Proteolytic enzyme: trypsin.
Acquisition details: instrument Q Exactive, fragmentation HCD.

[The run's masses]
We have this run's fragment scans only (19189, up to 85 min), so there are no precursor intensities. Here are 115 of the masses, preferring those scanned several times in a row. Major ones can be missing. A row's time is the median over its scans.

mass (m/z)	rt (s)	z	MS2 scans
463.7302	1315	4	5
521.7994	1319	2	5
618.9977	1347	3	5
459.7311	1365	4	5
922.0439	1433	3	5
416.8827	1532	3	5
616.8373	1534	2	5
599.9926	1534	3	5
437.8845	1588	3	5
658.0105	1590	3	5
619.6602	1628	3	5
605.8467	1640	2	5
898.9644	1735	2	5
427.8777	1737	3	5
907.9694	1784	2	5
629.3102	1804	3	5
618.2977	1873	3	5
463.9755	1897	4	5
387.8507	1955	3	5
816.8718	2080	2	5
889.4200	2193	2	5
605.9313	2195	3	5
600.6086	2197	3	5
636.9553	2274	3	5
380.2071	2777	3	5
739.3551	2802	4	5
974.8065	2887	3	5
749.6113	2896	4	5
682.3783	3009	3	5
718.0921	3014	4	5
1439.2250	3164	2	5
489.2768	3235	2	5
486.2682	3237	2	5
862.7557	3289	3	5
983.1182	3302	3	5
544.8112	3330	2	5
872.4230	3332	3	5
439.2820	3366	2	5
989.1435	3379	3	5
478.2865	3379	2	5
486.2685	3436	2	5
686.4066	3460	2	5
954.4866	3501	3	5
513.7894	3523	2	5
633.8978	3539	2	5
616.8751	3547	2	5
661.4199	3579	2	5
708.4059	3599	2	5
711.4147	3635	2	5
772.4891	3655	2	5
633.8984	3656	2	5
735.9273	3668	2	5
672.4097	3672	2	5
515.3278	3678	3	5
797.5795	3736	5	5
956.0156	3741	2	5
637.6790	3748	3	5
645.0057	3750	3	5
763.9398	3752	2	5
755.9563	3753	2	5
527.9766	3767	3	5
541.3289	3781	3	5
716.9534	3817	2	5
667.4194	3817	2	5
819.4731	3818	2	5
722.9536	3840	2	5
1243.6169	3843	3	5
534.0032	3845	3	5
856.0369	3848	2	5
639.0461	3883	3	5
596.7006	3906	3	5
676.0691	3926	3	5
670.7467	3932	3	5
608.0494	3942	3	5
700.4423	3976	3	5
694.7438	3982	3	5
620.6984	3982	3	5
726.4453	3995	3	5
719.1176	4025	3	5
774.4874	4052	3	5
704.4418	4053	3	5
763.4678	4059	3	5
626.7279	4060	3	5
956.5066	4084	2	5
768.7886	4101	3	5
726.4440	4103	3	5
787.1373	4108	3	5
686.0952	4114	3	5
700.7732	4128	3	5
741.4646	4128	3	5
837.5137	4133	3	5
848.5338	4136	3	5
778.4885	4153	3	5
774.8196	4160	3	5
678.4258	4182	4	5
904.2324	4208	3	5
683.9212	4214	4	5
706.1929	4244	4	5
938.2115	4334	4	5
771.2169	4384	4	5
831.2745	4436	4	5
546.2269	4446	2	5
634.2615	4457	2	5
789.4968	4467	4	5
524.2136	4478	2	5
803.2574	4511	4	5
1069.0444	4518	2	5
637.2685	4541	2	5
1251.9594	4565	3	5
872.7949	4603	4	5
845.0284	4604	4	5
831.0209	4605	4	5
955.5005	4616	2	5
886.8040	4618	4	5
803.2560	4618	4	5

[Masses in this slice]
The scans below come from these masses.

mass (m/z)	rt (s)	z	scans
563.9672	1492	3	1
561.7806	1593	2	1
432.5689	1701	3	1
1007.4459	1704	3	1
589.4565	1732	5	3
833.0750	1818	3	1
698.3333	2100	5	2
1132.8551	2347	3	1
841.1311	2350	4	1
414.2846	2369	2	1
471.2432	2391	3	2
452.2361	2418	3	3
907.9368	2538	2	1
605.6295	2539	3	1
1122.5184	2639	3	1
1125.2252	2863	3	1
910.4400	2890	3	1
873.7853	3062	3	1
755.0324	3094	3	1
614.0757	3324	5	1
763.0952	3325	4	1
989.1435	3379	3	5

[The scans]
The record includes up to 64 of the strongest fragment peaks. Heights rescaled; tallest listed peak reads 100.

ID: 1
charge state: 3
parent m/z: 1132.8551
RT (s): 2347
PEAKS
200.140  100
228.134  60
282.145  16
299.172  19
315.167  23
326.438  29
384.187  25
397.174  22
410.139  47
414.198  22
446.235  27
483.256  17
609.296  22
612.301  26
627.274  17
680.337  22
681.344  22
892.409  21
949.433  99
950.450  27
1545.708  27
Peaks accounted for: none made
Potential peptides: unassigned

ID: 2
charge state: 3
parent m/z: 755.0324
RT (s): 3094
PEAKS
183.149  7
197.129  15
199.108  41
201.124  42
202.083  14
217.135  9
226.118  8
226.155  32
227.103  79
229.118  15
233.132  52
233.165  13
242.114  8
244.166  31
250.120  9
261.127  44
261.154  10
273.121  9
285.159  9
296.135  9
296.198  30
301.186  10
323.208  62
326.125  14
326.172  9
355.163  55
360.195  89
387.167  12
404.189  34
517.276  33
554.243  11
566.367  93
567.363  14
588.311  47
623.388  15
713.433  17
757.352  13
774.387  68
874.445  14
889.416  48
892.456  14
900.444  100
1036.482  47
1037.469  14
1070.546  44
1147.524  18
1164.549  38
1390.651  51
Peaks accounted for: {"404.189": "y3", "517.276": "y4", "588.311": "y5", "774.387": "y6", "889.416": "y7", "1036.482": "y8", "1164.549": "y9", "1390.651": "y11", "261.127": "b2", "360.195": "b3", "273.121": "y2-NH3", "387.167": "y3-NH3", "757.352": "y6-NH3", "1147.524": "y9-NH3", "197.129": "b2-CH4SO", "296.198": "b3-CH4SO", "233.132": "a2", "199.108": "internal PE-CO", "202.083": "internal SN", "226.118": "internal QP", "227.103": "internal PE", "355.163": "internal QPE"}
Potential peptides:
- M(ox)LVLASNQPEQFDWAINDR (confident)

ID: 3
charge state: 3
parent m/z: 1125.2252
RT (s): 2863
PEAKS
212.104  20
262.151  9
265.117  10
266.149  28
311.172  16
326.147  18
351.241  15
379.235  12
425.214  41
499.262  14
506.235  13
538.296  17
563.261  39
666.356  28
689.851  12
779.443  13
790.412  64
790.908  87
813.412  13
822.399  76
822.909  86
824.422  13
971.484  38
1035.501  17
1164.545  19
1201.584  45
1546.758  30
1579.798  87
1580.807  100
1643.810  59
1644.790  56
Peaks accounted for: {"262.151": "y2", "506.235": "y4", "563.261": "y5", "1035.501": "y10", "1164.545": "y11", "1546.758": "y15", "1643.810": "y16", "822.399": "y16(2+)", "499.262": "y5-CH4SO", "1201.584": "y12-CH4SO", "790.412": "y16-CH4SO(2+)", "813.412": "y16-H2O(2+)", "265.117": "a2", "266.149": "internal APP", "311.172": "internal PNV", "379.235": "internal PPAL", "425.214": "internal PNVN", "538.296": "internal PNVNI", "666.356": "internal PNVNIQ", "790.908": "y16-CH4SO(2+)+i"}
Potential peptides:
- EYPNVNIQIQAAGSATAPPALTEGTSNLGPM(ox)SR selected as M+2 (tentative)
- EYPNVN(deam)IQIQAAGSATAPPALTEGTSNLGPM(ox)SR selected as M+1 (doubtful)
- EYPN(deam)VNIQIQAAGSATAPPALTEGTSNLGPM(ox)SR selected as M+1 (doubtful)
A deamidated peptide is hard to tell from a heavier isotope of the unmodified one.

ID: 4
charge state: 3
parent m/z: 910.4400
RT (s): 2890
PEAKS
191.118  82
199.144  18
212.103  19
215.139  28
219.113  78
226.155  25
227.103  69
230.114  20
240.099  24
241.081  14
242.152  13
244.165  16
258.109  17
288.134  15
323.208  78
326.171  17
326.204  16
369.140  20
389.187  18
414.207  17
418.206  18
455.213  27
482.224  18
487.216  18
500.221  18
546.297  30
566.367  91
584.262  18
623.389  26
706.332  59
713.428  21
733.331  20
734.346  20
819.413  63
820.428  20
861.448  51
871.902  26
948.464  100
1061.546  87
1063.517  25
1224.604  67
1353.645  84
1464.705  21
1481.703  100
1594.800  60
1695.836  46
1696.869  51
Peaks accounted for: {"418.206": "y3", "546.297": "y4", "706.332": "y5", "819.413": "y6", "948.464": "y7", "1061.546": "y8", "1224.604": "y9", "1353.645": "y10", "1481.703": "y11", "1594.800": "y12", "1695.836": "y13", "219.113": "b2", "288.134": "b3-H2O", "389.187": "b4-H2O", "191.118": "a2", "212.103": "internal TQ-H2O", "215.139": "internal LT", "230.114": "internal TQ", "240.099": "internal QE-H2O", "242.152": "internal LQ", "258.109": "internal QE", "487.216": "internal TQQE"}
Potential peptides:
- FASTQQEELTLQEYLELC(cam)KQDR (confident)

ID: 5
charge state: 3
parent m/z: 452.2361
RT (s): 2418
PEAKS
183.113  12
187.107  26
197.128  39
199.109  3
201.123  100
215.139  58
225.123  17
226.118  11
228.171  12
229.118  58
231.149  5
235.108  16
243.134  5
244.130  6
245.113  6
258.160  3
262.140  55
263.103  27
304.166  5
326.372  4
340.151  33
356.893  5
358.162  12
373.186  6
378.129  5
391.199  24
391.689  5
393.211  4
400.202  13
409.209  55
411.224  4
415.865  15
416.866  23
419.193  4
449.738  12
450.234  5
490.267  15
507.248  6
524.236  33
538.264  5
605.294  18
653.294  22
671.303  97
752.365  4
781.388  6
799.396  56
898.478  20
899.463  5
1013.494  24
Peaks accounted for: {"262.140": "y2", "409.209": "y3", "524.236": "y4", "671.303": "y5", "799.396": "y6", "400.202": "y6(2+)", "898.478": "y7", "449.738": "y7(2+)", "1013.494": "y8", "507.248": "y8(2+)", "229.118": "b2", "244.130": "y2-H2O", "245.113": "y2-NH3", "391.199": "y3-H2O", "653.294": "y5-H2O", "781.388": "y6-H2O", "391.689": "y6-NH3(2+)", "201.123": "a2", "215.139": "internal EL-CO", "225.123": "internal EL-H2O", "228.171": "internal VK", "235.108": "internal FD-CO", "243.134": "internal EL", "263.103": "internal FD", "340.151": "internal ELD-H2O", "358.162": "internal ELD", "378.129": "internal DFD", "490.267": "internal DVKF", "538.264": "internal KFDF"}
Potential peptides:
- VELDVKFDFDK (confident)

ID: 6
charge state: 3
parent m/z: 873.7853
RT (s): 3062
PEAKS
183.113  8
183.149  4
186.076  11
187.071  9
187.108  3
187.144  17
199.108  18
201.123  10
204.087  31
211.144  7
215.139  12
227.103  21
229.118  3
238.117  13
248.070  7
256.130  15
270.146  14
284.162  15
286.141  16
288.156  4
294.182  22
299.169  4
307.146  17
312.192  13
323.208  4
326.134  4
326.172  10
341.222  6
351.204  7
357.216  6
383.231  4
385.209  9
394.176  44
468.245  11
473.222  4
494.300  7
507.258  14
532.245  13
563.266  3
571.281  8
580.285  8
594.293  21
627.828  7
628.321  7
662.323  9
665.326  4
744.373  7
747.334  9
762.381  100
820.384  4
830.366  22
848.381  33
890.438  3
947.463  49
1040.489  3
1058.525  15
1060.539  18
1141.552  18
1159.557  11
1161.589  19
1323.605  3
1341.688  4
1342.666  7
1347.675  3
Peaks accounted for: {"307.146": "y2", "394.176": "y3", "507.258": "y4", "594.293": "y5", "665.326": "y6", "762.381": "y7", "890.438": "y8", "947.463": "y9", "1060.539": "y10", "1161.589": "y11", "1347.675": "y13", "747.334": "b7", "848.381": "b8", "1058.525": "b10", "1159.557": "b11", "744.373": "y7-H2O", "830.366": "b8-H2O", "1040.489": "b10-H2O", "1141.552": "b11-H2O", "1341.688": "b13-H2O", "1342.666": "b13-NH3", "820.384": "a8", "183.113": "internal LS-H2O", "183.149": "internal PL-CO", "187.108": "internal SV", "187.144": "internal LT-CO", "199.108": "internal TP", "201.123": "internal LS", "211.144": "internal PL", "215.139": "internal LT", "238.117": "internal PAS-H2O", "248.070": "internal SC(cam)", "256.130": "internal PAS", "270.146": "internal SVT-H2O", "288.156": "internal SVT", "294.182": "internal TPL-H2O", "299.169": "internal IGQ", "312.192": "internal TPL"}
Potential peptides:
- GDVVM(ox)TQTPLTLSVTIGQPASISC(cam)K (confident)

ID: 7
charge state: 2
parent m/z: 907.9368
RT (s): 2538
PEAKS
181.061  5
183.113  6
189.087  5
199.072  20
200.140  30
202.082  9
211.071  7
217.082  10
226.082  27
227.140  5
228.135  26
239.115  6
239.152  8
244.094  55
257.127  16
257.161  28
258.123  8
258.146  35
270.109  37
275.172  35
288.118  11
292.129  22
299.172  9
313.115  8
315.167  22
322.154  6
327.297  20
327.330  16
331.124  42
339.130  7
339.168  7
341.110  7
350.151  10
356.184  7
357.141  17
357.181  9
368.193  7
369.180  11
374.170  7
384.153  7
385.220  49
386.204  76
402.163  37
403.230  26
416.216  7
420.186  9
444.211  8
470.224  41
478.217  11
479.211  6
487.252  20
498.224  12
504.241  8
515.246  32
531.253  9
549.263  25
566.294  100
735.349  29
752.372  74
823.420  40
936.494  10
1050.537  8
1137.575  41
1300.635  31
Peaks accounted for: {"275.172": "y2", "403.230": "y3", "566.294": "y4", "752.372": "y5", "936.494": "y7", "1050.537": "y8", "1137.575": "y9", "1300.635": "y10", "288.118": "b3", "402.163": "b4", "515.246": "b5", "257.161": "y2-H2O", "258.146": "y2-NH3", "385.220": "y3-H2O", "386.204": "y3-NH3", "549.263": "y4-NH3", "735.349": "y5-NH3", "270.109": "b3-H2O", "384.153": "b4-H2O", "498.224": "b5-NH3", "374.170": "a4", "487.252": "a5", "189.087": "internal SE-CO", "199.072": "internal SE-H2O", "200.140": "internal NI-CO", "202.082": "internal SN", "217.082": "internal SE", "226.082": "internal EN-H2O", "228.135": "internal NI", "244.094": "internal EN", "257.127": "internal QQ", "258.123": "internal AW", "292.129": "internal YQ", "299.172": "internal NLA", "313.115": "internal SEN-H2O", "315.167": "internal SNL", "322.154": "internal WY-CO", "331.124": "internal SEN", "350.151": "internal WY", "420.186": "internal YQQ", "444.211": "internal SENI"}
Potential peptides:
- ASENIYSNLAWYQQK (confident)

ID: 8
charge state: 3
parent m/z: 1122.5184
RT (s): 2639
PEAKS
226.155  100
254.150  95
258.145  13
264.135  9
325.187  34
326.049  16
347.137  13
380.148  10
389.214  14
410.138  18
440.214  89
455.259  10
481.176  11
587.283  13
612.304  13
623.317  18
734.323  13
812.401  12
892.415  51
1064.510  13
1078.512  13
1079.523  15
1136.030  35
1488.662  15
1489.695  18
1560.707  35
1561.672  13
Peaks accounted for: {"389.214": "y3", "623.317": "y5", "892.415": "y8", "1078.512": "y10", "1488.662": "y14", "254.150": "b2", "325.187": "b3", "440.214": "b4", "587.283": "b5", "734.323": "b6", "258.145": "y2-NH3", "1560.707": "b14-H2O", "226.155": "a2", "347.137": "internal M(ox)AQ", "410.138": "internal DFM(ox)", "481.176": "internal ADFM(ox)", "1079.523": "y10+i"}
Potential peptides:
- (+26)-NLADFM(ox)AQYPATNVEVAGHTDSVGPDAYNQK (tentative)

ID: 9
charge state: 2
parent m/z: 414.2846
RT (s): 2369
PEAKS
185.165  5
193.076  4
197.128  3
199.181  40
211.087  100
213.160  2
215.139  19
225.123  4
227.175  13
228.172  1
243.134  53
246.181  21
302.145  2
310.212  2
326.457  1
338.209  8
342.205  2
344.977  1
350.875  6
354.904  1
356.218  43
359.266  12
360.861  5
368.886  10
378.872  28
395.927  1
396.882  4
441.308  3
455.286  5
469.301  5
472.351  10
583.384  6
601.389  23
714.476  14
Peaks accounted for: {"246.181": "y2", "359.266": "y3", "472.351": "y4", "601.389": "y5", "714.476": "y6", "227.175": "b2", "356.218": "b3", "469.301": "b4", "228.172": "y2-H2O", "583.384": "y5-H2O", "338.209": "b3-H2O", "199.181": "a2", "441.308": "a4", "185.165": "internal LV-CO", "213.160": "internal LV", "215.139": "internal IE-CO", "225.123": "internal IE-H2O", "243.134": "internal IE", "455.286": "internal ELLV"}
Potential peptides:
- IIELLVK (confident)

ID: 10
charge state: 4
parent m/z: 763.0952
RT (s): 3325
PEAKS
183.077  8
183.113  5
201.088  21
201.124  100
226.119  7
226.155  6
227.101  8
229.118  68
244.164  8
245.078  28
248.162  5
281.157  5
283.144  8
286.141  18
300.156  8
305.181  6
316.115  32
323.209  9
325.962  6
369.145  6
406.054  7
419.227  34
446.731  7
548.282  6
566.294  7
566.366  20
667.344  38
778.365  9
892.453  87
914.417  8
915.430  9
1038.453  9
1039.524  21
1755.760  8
Peaks accounted for: {"248.162": "y2", "305.181": "y3", "419.227": "y5", "566.294": "y6", "667.344": "y7", "229.118": "b2", "300.156": "b3", "548.282": "y6-H2O", "201.124": "a2", "183.077": "internal EA-H2O", "201.088": "internal EA", "245.078": "internal ED", "316.115": "internal AED"}
Potential peptides:
- VEAEDVGVYYC(cam)MQQREYPYTFGGGTK selected as M+2 (leaning)
- VEAEDVGVYYC(cam)MQQ(deam)REYPYTFGGGTK selected as M+1 (doubtful)
- VEAEDVGVYYC(cam)MQ(deam)QREYPYTFGGGTK selected as M+1 (doubtful)
A deamidated peptide is hard to tell from a heavier isotope of the unmodified one.

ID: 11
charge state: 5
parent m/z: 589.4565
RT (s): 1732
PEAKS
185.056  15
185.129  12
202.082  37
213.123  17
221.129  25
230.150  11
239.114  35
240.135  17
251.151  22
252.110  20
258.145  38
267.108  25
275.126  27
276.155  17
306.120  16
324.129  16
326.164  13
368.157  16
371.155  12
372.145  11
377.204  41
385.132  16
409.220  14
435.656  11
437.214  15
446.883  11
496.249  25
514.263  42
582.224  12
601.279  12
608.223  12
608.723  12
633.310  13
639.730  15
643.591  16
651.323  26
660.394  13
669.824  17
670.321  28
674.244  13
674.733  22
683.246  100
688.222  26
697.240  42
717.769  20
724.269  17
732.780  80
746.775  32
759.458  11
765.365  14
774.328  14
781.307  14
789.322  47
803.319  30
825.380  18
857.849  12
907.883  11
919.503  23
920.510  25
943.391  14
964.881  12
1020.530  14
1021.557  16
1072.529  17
Peaks accounted for: {"276.155": "y2", "377.204": "y3", "514.263": "y4", "651.323": "y5", "326.164": "y5(2+)", "765.365": "y6", "1072.529": "y9", "669.824": "y11(2+)", "446.883": "y11(3+)", "202.082": "b2", "964.881": "b17(2+)", "258.145": "y2-H2O", "496.249": "y4-H2O", "633.310": "y5-H2O", "185.056": "b2-NH3", "306.120": "internal HEG-H2O", "324.129": "internal HEG", "368.157": "internal HTE", "437.214": "internal LHEG"}
Potential peptides:
- SNWEAGNTFTC(cam)SVLHEGLHNHHTEK and a calcium ion in place of two protons (+37.947 Da), position not fixed by the fragments (tentative)

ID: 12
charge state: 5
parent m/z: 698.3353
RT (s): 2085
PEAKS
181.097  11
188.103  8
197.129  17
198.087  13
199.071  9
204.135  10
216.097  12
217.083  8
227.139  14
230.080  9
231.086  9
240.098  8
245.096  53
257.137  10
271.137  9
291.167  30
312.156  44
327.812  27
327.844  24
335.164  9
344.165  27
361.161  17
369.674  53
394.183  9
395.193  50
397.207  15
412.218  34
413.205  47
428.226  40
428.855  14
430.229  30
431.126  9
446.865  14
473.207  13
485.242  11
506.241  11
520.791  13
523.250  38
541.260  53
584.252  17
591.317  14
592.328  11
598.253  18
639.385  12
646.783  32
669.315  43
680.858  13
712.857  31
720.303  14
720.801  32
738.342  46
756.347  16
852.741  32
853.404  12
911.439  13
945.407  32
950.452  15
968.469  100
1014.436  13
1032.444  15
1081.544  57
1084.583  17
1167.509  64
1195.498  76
Peaks accounted for: {"204.135": "y2", "291.167": "y3", "428.226": "y4", "911.439": "y8", "968.469": "y9", "1081.544": "y10", "712.857": "y13(2+)", "197.129": "b2", "312.156": "b3", "413.205": "b4", "541.260": "b5", "669.315": "b6", "756.347": "b7", "950.452": "y9-H2O", "680.858": "y13-CH4SO(2+)", "395.193": "b4-H2O", "523.250": "b5-H2O", "738.342": "b7-H2O", "188.103": "internal QS-CO", "198.087": "internal QS-H2O", "199.071": "internal DT-H2O", "216.097": "internal QS", "217.083": "internal DT", "245.096": "internal PM(ox)", "344.165": "internal PM(ox)V", "394.183": "internal GAQH"}
Potential peptides:
- (+26)-LGDTQQSIPGNEERFDSYPM(ox)VLGAQHFHSGK (tentative)

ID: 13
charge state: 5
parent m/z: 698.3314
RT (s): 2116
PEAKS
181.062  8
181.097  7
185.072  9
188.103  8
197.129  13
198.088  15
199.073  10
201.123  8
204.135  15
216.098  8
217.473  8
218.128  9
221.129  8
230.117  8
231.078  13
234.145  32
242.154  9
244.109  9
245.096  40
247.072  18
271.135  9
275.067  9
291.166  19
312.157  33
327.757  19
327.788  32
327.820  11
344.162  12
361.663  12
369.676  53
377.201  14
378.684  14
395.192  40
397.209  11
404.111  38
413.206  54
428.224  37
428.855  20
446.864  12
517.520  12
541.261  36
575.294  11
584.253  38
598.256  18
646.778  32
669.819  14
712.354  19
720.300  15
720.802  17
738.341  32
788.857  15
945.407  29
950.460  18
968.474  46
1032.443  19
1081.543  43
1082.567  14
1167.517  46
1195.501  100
Peaks accounted for: {"204.135": "y2", "291.166": "y3", "428.224": "y4", "575.294": "y5", "712.354": "y6", "968.474": "y9", "1081.543": "y10", "197.129": "b2", "312.157": "b3", "413.206": "b4", "541.261": "b5", "950.460": "y9-H2O", "395.192": "b4-H2O", "738.341": "b7-H2O", "344.162": "internal PM(ox)V"}
Potential peptides:
- (+26)-LGDTQQSIPGNEERFDSYPM(ox)VLGAQHFHSGK (doubtful)

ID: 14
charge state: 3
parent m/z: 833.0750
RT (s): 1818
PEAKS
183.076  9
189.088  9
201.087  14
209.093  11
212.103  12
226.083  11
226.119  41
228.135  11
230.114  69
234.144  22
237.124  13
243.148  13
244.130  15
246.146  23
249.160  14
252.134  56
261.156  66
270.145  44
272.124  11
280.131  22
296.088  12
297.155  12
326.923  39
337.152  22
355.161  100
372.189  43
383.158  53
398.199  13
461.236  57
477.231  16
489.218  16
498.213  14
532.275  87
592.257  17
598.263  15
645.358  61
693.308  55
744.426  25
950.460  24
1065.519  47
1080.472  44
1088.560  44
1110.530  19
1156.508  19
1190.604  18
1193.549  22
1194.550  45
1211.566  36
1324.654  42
Peaks accounted for: {"261.156": "y2", "461.236": "y4", "532.275": "y5", "645.358": "y6", "744.426": "y7", "1110.530": "y10", "1324.654": "y12", "950.460": "y18(2+)", "201.087": "b2", "244.130": "y2-NH3", "372.189": "y3-H2O", "1194.550": "y11-NH3", "183.076": "b2-H2O", "280.131": "b3-H2O", "1156.508": "b12-NH3", "270.145": "a3", "189.088": "internal ST", "212.103": "internal TQ-H2O", "228.135": "internal QV", "230.114": "internal TQ", "272.124": "internal AAE"}
Potential peptides:
- EAPATQASSTTQLTDTQVLAAENK with a sodium ion in place of a proton (+21.982 Da); the site is not settled (tentative)

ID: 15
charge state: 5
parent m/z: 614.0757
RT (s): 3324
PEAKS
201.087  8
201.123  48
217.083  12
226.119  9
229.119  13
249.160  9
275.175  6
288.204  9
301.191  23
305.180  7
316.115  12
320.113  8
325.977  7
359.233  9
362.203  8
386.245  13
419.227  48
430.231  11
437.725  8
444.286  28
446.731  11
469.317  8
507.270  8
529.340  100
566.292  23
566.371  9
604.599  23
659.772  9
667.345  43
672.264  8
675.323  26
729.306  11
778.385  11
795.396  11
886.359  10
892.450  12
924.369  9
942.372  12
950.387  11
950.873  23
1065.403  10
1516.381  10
Peaks accounted for: {"305.180": "y3", "362.203": "y4", "419.227": "y5", "566.292": "y6", "667.345": "y7", "229.119": "b2", "201.123": "a2", "316.115": "internal AED"}
Potential peptides:
- VEAEDVGVYYC(cam)M(ox)QQREYPYTFGGGTK selected as M+3 (doubtful)
- VEAEDVGVYYC(cam)M(ox)QQ(deam)REYPYTFGGGTK selected as M+2 (doubtful)
- VEAEDVGVYYC(cam)M(ox)Q(deam)QREYPYTFGGGTK selected as M+2 (doubtful)
A deamidated peptide is hard to tell from a heavier isotope of the unmodified one.

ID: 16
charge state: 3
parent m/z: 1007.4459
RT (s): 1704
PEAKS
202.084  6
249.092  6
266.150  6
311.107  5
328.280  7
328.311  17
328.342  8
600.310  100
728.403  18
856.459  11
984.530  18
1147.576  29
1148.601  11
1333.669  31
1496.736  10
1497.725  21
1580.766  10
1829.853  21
Peaks accounted for: {"600.310": "y6", "728.403": "y7", "856.459": "y8", "984.530": "y9", "1147.576": "y10", "1333.669": "y11", "1496.736": "y12", "1829.853": "y15-CH4SO", "249.092": "internal TM(ox)", "311.107": "internal YM(ox)"}
Potential peptides:
- VTM(ox)TC(cam)SASSSVSYM(ox)YWYQQKPGSSPR (fairly confident)

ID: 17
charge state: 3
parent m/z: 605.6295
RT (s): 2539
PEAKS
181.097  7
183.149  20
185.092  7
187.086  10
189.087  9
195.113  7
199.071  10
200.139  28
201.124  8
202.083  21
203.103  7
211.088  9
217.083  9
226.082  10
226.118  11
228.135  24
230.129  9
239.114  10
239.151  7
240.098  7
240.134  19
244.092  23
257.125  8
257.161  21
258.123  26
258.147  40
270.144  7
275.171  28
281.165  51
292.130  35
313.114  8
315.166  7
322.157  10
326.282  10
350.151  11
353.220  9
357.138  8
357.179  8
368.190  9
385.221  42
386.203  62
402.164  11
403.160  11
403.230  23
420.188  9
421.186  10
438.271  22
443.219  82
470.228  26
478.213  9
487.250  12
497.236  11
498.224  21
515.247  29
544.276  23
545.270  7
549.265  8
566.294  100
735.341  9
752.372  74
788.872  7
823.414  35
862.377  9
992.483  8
Same neutral mass as scan 7, in a different charge state and at about the same time. Shared peaks include scan 7's b4, b5, y2, y3, y4 and y5.
Peaks accounted for: {"275.171": "y2", "403.230": "y3", "566.294": "y4", "752.372": "y5", "823.414": "y6", "402.164": "b4", "515.247": "b5", "992.483": "b9", "257.161": "y2-H2O", "258.147": "y2-NH3", "385.221": "y3-H2O", "386.203": "y3-NH3", "549.265": "y4-NH3", "735.341": "y5-NH3", "497.236": "b5-H2O", "498.224": "b5-NH3", "487.250": "a5", "315.166": "internal SNL", "357.179": "internal ENI", "420.188": "internal YQQ", "421.186": "internal AWY", "478.213": "internal WYQ"}
Potential peptides:
- ASENIYSNLAWYQQK (confident)

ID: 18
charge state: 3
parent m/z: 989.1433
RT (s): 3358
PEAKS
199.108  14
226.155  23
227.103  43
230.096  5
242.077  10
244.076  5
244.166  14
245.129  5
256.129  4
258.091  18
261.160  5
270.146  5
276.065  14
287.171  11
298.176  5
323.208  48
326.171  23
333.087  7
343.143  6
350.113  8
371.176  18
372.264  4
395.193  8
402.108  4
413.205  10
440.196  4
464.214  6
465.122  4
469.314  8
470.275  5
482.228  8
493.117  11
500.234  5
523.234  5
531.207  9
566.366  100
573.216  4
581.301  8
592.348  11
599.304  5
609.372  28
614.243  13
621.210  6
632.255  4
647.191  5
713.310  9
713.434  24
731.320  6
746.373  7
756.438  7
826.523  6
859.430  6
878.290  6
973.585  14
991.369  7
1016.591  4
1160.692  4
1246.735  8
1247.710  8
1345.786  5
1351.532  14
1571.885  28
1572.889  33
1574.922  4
Peaks accounted for: none made
Potential peptides: no confident match

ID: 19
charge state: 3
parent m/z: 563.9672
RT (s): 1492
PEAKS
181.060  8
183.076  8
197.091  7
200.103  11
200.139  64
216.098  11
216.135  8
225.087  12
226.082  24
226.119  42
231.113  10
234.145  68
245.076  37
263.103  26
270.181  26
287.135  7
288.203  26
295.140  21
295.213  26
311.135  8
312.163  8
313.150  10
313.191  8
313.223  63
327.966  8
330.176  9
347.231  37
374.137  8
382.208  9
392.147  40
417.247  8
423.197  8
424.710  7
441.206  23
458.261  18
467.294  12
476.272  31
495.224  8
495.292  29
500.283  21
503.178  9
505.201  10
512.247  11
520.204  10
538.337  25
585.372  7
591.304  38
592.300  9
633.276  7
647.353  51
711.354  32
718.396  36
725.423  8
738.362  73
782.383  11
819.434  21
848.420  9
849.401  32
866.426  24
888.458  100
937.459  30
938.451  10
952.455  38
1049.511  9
Peaks accounted for: {"234.145": "y2", "347.231": "y3", "476.272": "y4", "591.304": "y5", "738.362": "y6", "866.426": "y7", "937.459": "y8", "200.139": "b2", "313.223": "b3", "467.294": "b5", "538.337": "b6", "313.191": "b7(2+)", "216.135": "y2-H2O", "458.261": "y4-H2O", "848.420": "y7-H2O", "849.401": "y7-NH3", "424.710": "y7-H2O(2+)", "295.213": "b3-H2O", "200.103": "internal QA", "216.098": "internal SQ", "226.119": "internal PGA", "245.076": "internal DE", "263.103": "internal FD", "287.135": "internal ASQ", "313.150": "internal PGAS", "374.137": "internal FDE-H2O", "392.147": "internal FDE", "441.206": "internal PGASQ", "512.247": "internal PGASQA", "520.204": "internal QFDE"}
Potential peptides:
- AKIPGASQAQFDELSK (confident)

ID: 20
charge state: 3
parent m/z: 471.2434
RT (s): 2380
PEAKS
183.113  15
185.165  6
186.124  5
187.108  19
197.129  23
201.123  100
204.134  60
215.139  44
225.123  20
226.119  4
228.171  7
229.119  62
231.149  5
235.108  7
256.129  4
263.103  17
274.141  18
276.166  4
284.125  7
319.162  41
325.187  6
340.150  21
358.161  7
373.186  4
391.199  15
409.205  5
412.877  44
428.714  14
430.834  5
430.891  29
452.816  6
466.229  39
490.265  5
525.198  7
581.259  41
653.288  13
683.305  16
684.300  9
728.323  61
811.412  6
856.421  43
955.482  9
Relative to scan 5, the neutral mass is about 57.02 Da heavier. Recurring here: scan 5's b2. Moved by the same mass: that scan's y2 to 319.162, y3 to 466.229, y4 to 581.259, y5 to 728.323, y6 to 856.421.
Peaks accounted for: {"204.134": "y1", "319.162": "y2", "466.229": "y3", "581.259": "y4", "728.323": "y5", "856.421": "y6", "428.714": "y6(2+)", "955.482": "y7", "229.119": "b2", "186.124": "y1-H2O", "187.108": "y1-NH3", "201.123": "a2", "228.171": "internal VK", "235.108": "internal FD-CO", "263.103": "internal FD", "340.150": "internal ELD-H2O", "358.161": "internal ELD", "391.199": "internal KFD", "490.265": "internal DVKF", "525.198": "internal FDFD"}
Potential peptides:
- VELDVKFDFDK(cam) (leaning)

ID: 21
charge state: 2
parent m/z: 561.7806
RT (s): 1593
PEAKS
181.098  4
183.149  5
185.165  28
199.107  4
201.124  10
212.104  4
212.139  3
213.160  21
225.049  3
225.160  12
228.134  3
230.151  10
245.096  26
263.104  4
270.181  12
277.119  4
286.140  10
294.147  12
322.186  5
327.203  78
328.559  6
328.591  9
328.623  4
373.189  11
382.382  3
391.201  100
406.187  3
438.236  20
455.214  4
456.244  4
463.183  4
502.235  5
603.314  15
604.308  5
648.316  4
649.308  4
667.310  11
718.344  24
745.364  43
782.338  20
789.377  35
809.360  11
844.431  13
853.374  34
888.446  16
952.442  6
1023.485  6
Peaks accounted for: {"294.147": "y2", "391.201": "y3", "667.310": "y5", "782.338": "y6", "853.374": "y7", "952.442": "y8", "1023.485": "y9", "270.181": "b3", "456.244": "b5", "603.314": "b6", "230.151": "y2-CH4SO", "277.119": "y2-NH3", "327.203": "y3-CH4SO", "373.189": "y3-H2O", "502.235": "y4-H2O", "718.344": "y6-CH4SO", "789.377": "y7-CH4SO", "888.446": "y8-CH4SO", "438.236": "b5-H2O", "286.140": "internal VAD", "463.183": "internal ADFE"}
Potential peptides:
- VAVADFEPM(ox)K (confident)

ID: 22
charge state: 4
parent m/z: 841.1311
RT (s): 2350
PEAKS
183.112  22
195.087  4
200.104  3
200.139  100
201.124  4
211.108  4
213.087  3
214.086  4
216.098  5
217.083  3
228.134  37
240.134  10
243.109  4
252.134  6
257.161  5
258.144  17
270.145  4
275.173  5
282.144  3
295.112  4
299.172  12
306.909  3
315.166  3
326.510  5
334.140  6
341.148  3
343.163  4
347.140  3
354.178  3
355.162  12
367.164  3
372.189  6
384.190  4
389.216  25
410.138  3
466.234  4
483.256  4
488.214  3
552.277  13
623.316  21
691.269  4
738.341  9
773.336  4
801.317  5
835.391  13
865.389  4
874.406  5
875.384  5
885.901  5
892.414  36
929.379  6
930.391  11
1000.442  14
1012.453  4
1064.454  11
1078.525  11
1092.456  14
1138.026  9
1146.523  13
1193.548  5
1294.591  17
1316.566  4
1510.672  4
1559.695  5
Peaks accounted for: {"275.173": "y2", "389.216": "y3", "552.277": "y4", "623.316": "y5", "738.341": "y6", "835.391": "y7", "892.414": "y8", "1078.525": "y10", "1193.548": "y11", "1294.591": "y12", "1559.695": "y15", "228.134": "b2", "299.172": "b3", "801.317": "b7", "929.379": "b8", "1092.456": "b9", "257.161": "y2-H2O", "258.144": "y2-NH3", "372.189": "y3-NH3", "874.406": "y8-H2O", "875.384": "y8-NH3", "885.901": "y17-NH3(2+)", "211.108": "b2-NH3", "282.144": "b3-NH3", "200.139": "a2", "1064.454": "a9", "195.087": "internal GH", "200.104": "internal AQ", "213.087": "internal PD", "216.098": "internal TN", "217.083": "internal TD", "243.109": "internal NQ", "252.134": "internal PAT-H2O", "270.145": "internal PAT", "295.112": "internal FM(ox)", "315.166": "internal TNV", "341.148": "internal GPDA", "343.163": "internal NVE", "347.140": "internal M(ox)AQ", "384.190": "internal PATN", "483.256": "internal PATNV"}
Potential peptides:
- NLADFM(ox)AQYPATNVEVAGHTDSVGPDAYNQK plus a sodium ion in place of a proton (+21.982 Da), site not determined (fairly confident)

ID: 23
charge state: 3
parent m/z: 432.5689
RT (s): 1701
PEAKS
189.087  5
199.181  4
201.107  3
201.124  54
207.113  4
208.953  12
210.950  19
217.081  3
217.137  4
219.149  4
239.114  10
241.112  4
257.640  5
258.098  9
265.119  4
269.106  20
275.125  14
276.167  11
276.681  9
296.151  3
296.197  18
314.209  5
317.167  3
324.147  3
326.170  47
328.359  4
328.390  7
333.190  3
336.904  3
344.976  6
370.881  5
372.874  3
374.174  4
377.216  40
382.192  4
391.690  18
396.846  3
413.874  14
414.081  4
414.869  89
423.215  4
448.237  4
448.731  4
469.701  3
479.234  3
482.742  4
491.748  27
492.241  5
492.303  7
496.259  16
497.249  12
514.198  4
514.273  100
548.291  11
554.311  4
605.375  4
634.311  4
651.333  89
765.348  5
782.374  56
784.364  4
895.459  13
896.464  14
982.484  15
Peaks accounted for: {"276.167": "y2", "377.216": "y3", "514.273": "y4", "257.640": "y4(2+)", "651.333": "y5", "326.170": "y5(2+)", "782.374": "y6", "391.690": "y6(2+)", "895.459": "y7", "448.237": "y7(2+)", "982.484": "y8", "491.748": "y8(2+)", "548.291": "y9(2+)", "201.124": "b2", "314.209": "b3", "496.259": "y4-H2O", "497.249": "y4-NH3", "634.311": "y5-NH3", "317.167": "y5-H2O(2+)", "765.348": "y6-NH3", "482.742": "y8-H2O(2+)", "296.197": "b3-H2O", "239.114": "internal HT", "241.112": "internal MH-CO", "269.106": "internal MH", "275.125": "internal HH", "382.192": "internal LMH", "896.464": "y7+i"}
Potential peptides:
- SLLSLMHHTTR (confident)

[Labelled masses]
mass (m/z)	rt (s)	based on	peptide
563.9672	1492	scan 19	AKIPGASQAQFDELSK
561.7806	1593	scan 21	VAVADFEPM(ox)K
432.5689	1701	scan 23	SLLSLMHHTTR
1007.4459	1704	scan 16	VTM(ox)TC(cam)SASSSVSYM(ox)YWYQQKPGSSPR
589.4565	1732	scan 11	SNWEAGNTFTC(cam)SVLHEGLHNHHTEK with a calcium ion in place of two protons (+37.947 Da) (unlocalised) (only a guess)
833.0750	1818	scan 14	EAPATQASSTTQLTDTQVLAAENK with a sodium ion in place of a proton (+21.982 Da) (unlocalised) (only a guess)
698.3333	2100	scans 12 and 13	(+26)-LGDTQQSIPGNEERFDSYPM(ox)VLGAQHFHSGK (only a guess)
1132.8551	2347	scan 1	no label
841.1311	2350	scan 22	NLADFM(ox)AQYPATNVEVAGHTDSVGPDAYNQK, carrying a sodium ion in place of a proton (+21.982 Da) at an undetermined site
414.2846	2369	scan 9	IIELLVK
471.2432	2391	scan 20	VELDVKFDFDK(cam) (uncertain)
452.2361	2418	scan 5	VELDVKFDFDK
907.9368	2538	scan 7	ASENIYSNLAWYQQK
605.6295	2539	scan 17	ASENIYSNLAWYQQK
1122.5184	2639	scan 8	(+26)-NLADFM(ox)AQYPATNVEVAGHTDSVGPDAYNQK (only a guess)
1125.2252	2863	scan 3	EYPNVNIQIQAAGSATAPPALTEGTSNLGPM(ox)SR selected as M+2 (only a guess)
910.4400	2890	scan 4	FASTQQEELTLQEYLELC(cam)KQDR
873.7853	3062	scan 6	GDVVM(ox)TQTPLTLSVTIGQPASISC(cam)K
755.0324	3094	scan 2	M(ox)LVLASNQPEQFDWAINDR
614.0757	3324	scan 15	VEAEDVGVYYC(cam)M(ox)QQREYPYTFGGGTK selected as M+3 (only a guess)
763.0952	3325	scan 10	VEAEDVGVYYC(cam)MQQREYPYTFGGGTK selected as M+2 (uncertain)
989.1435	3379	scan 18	no label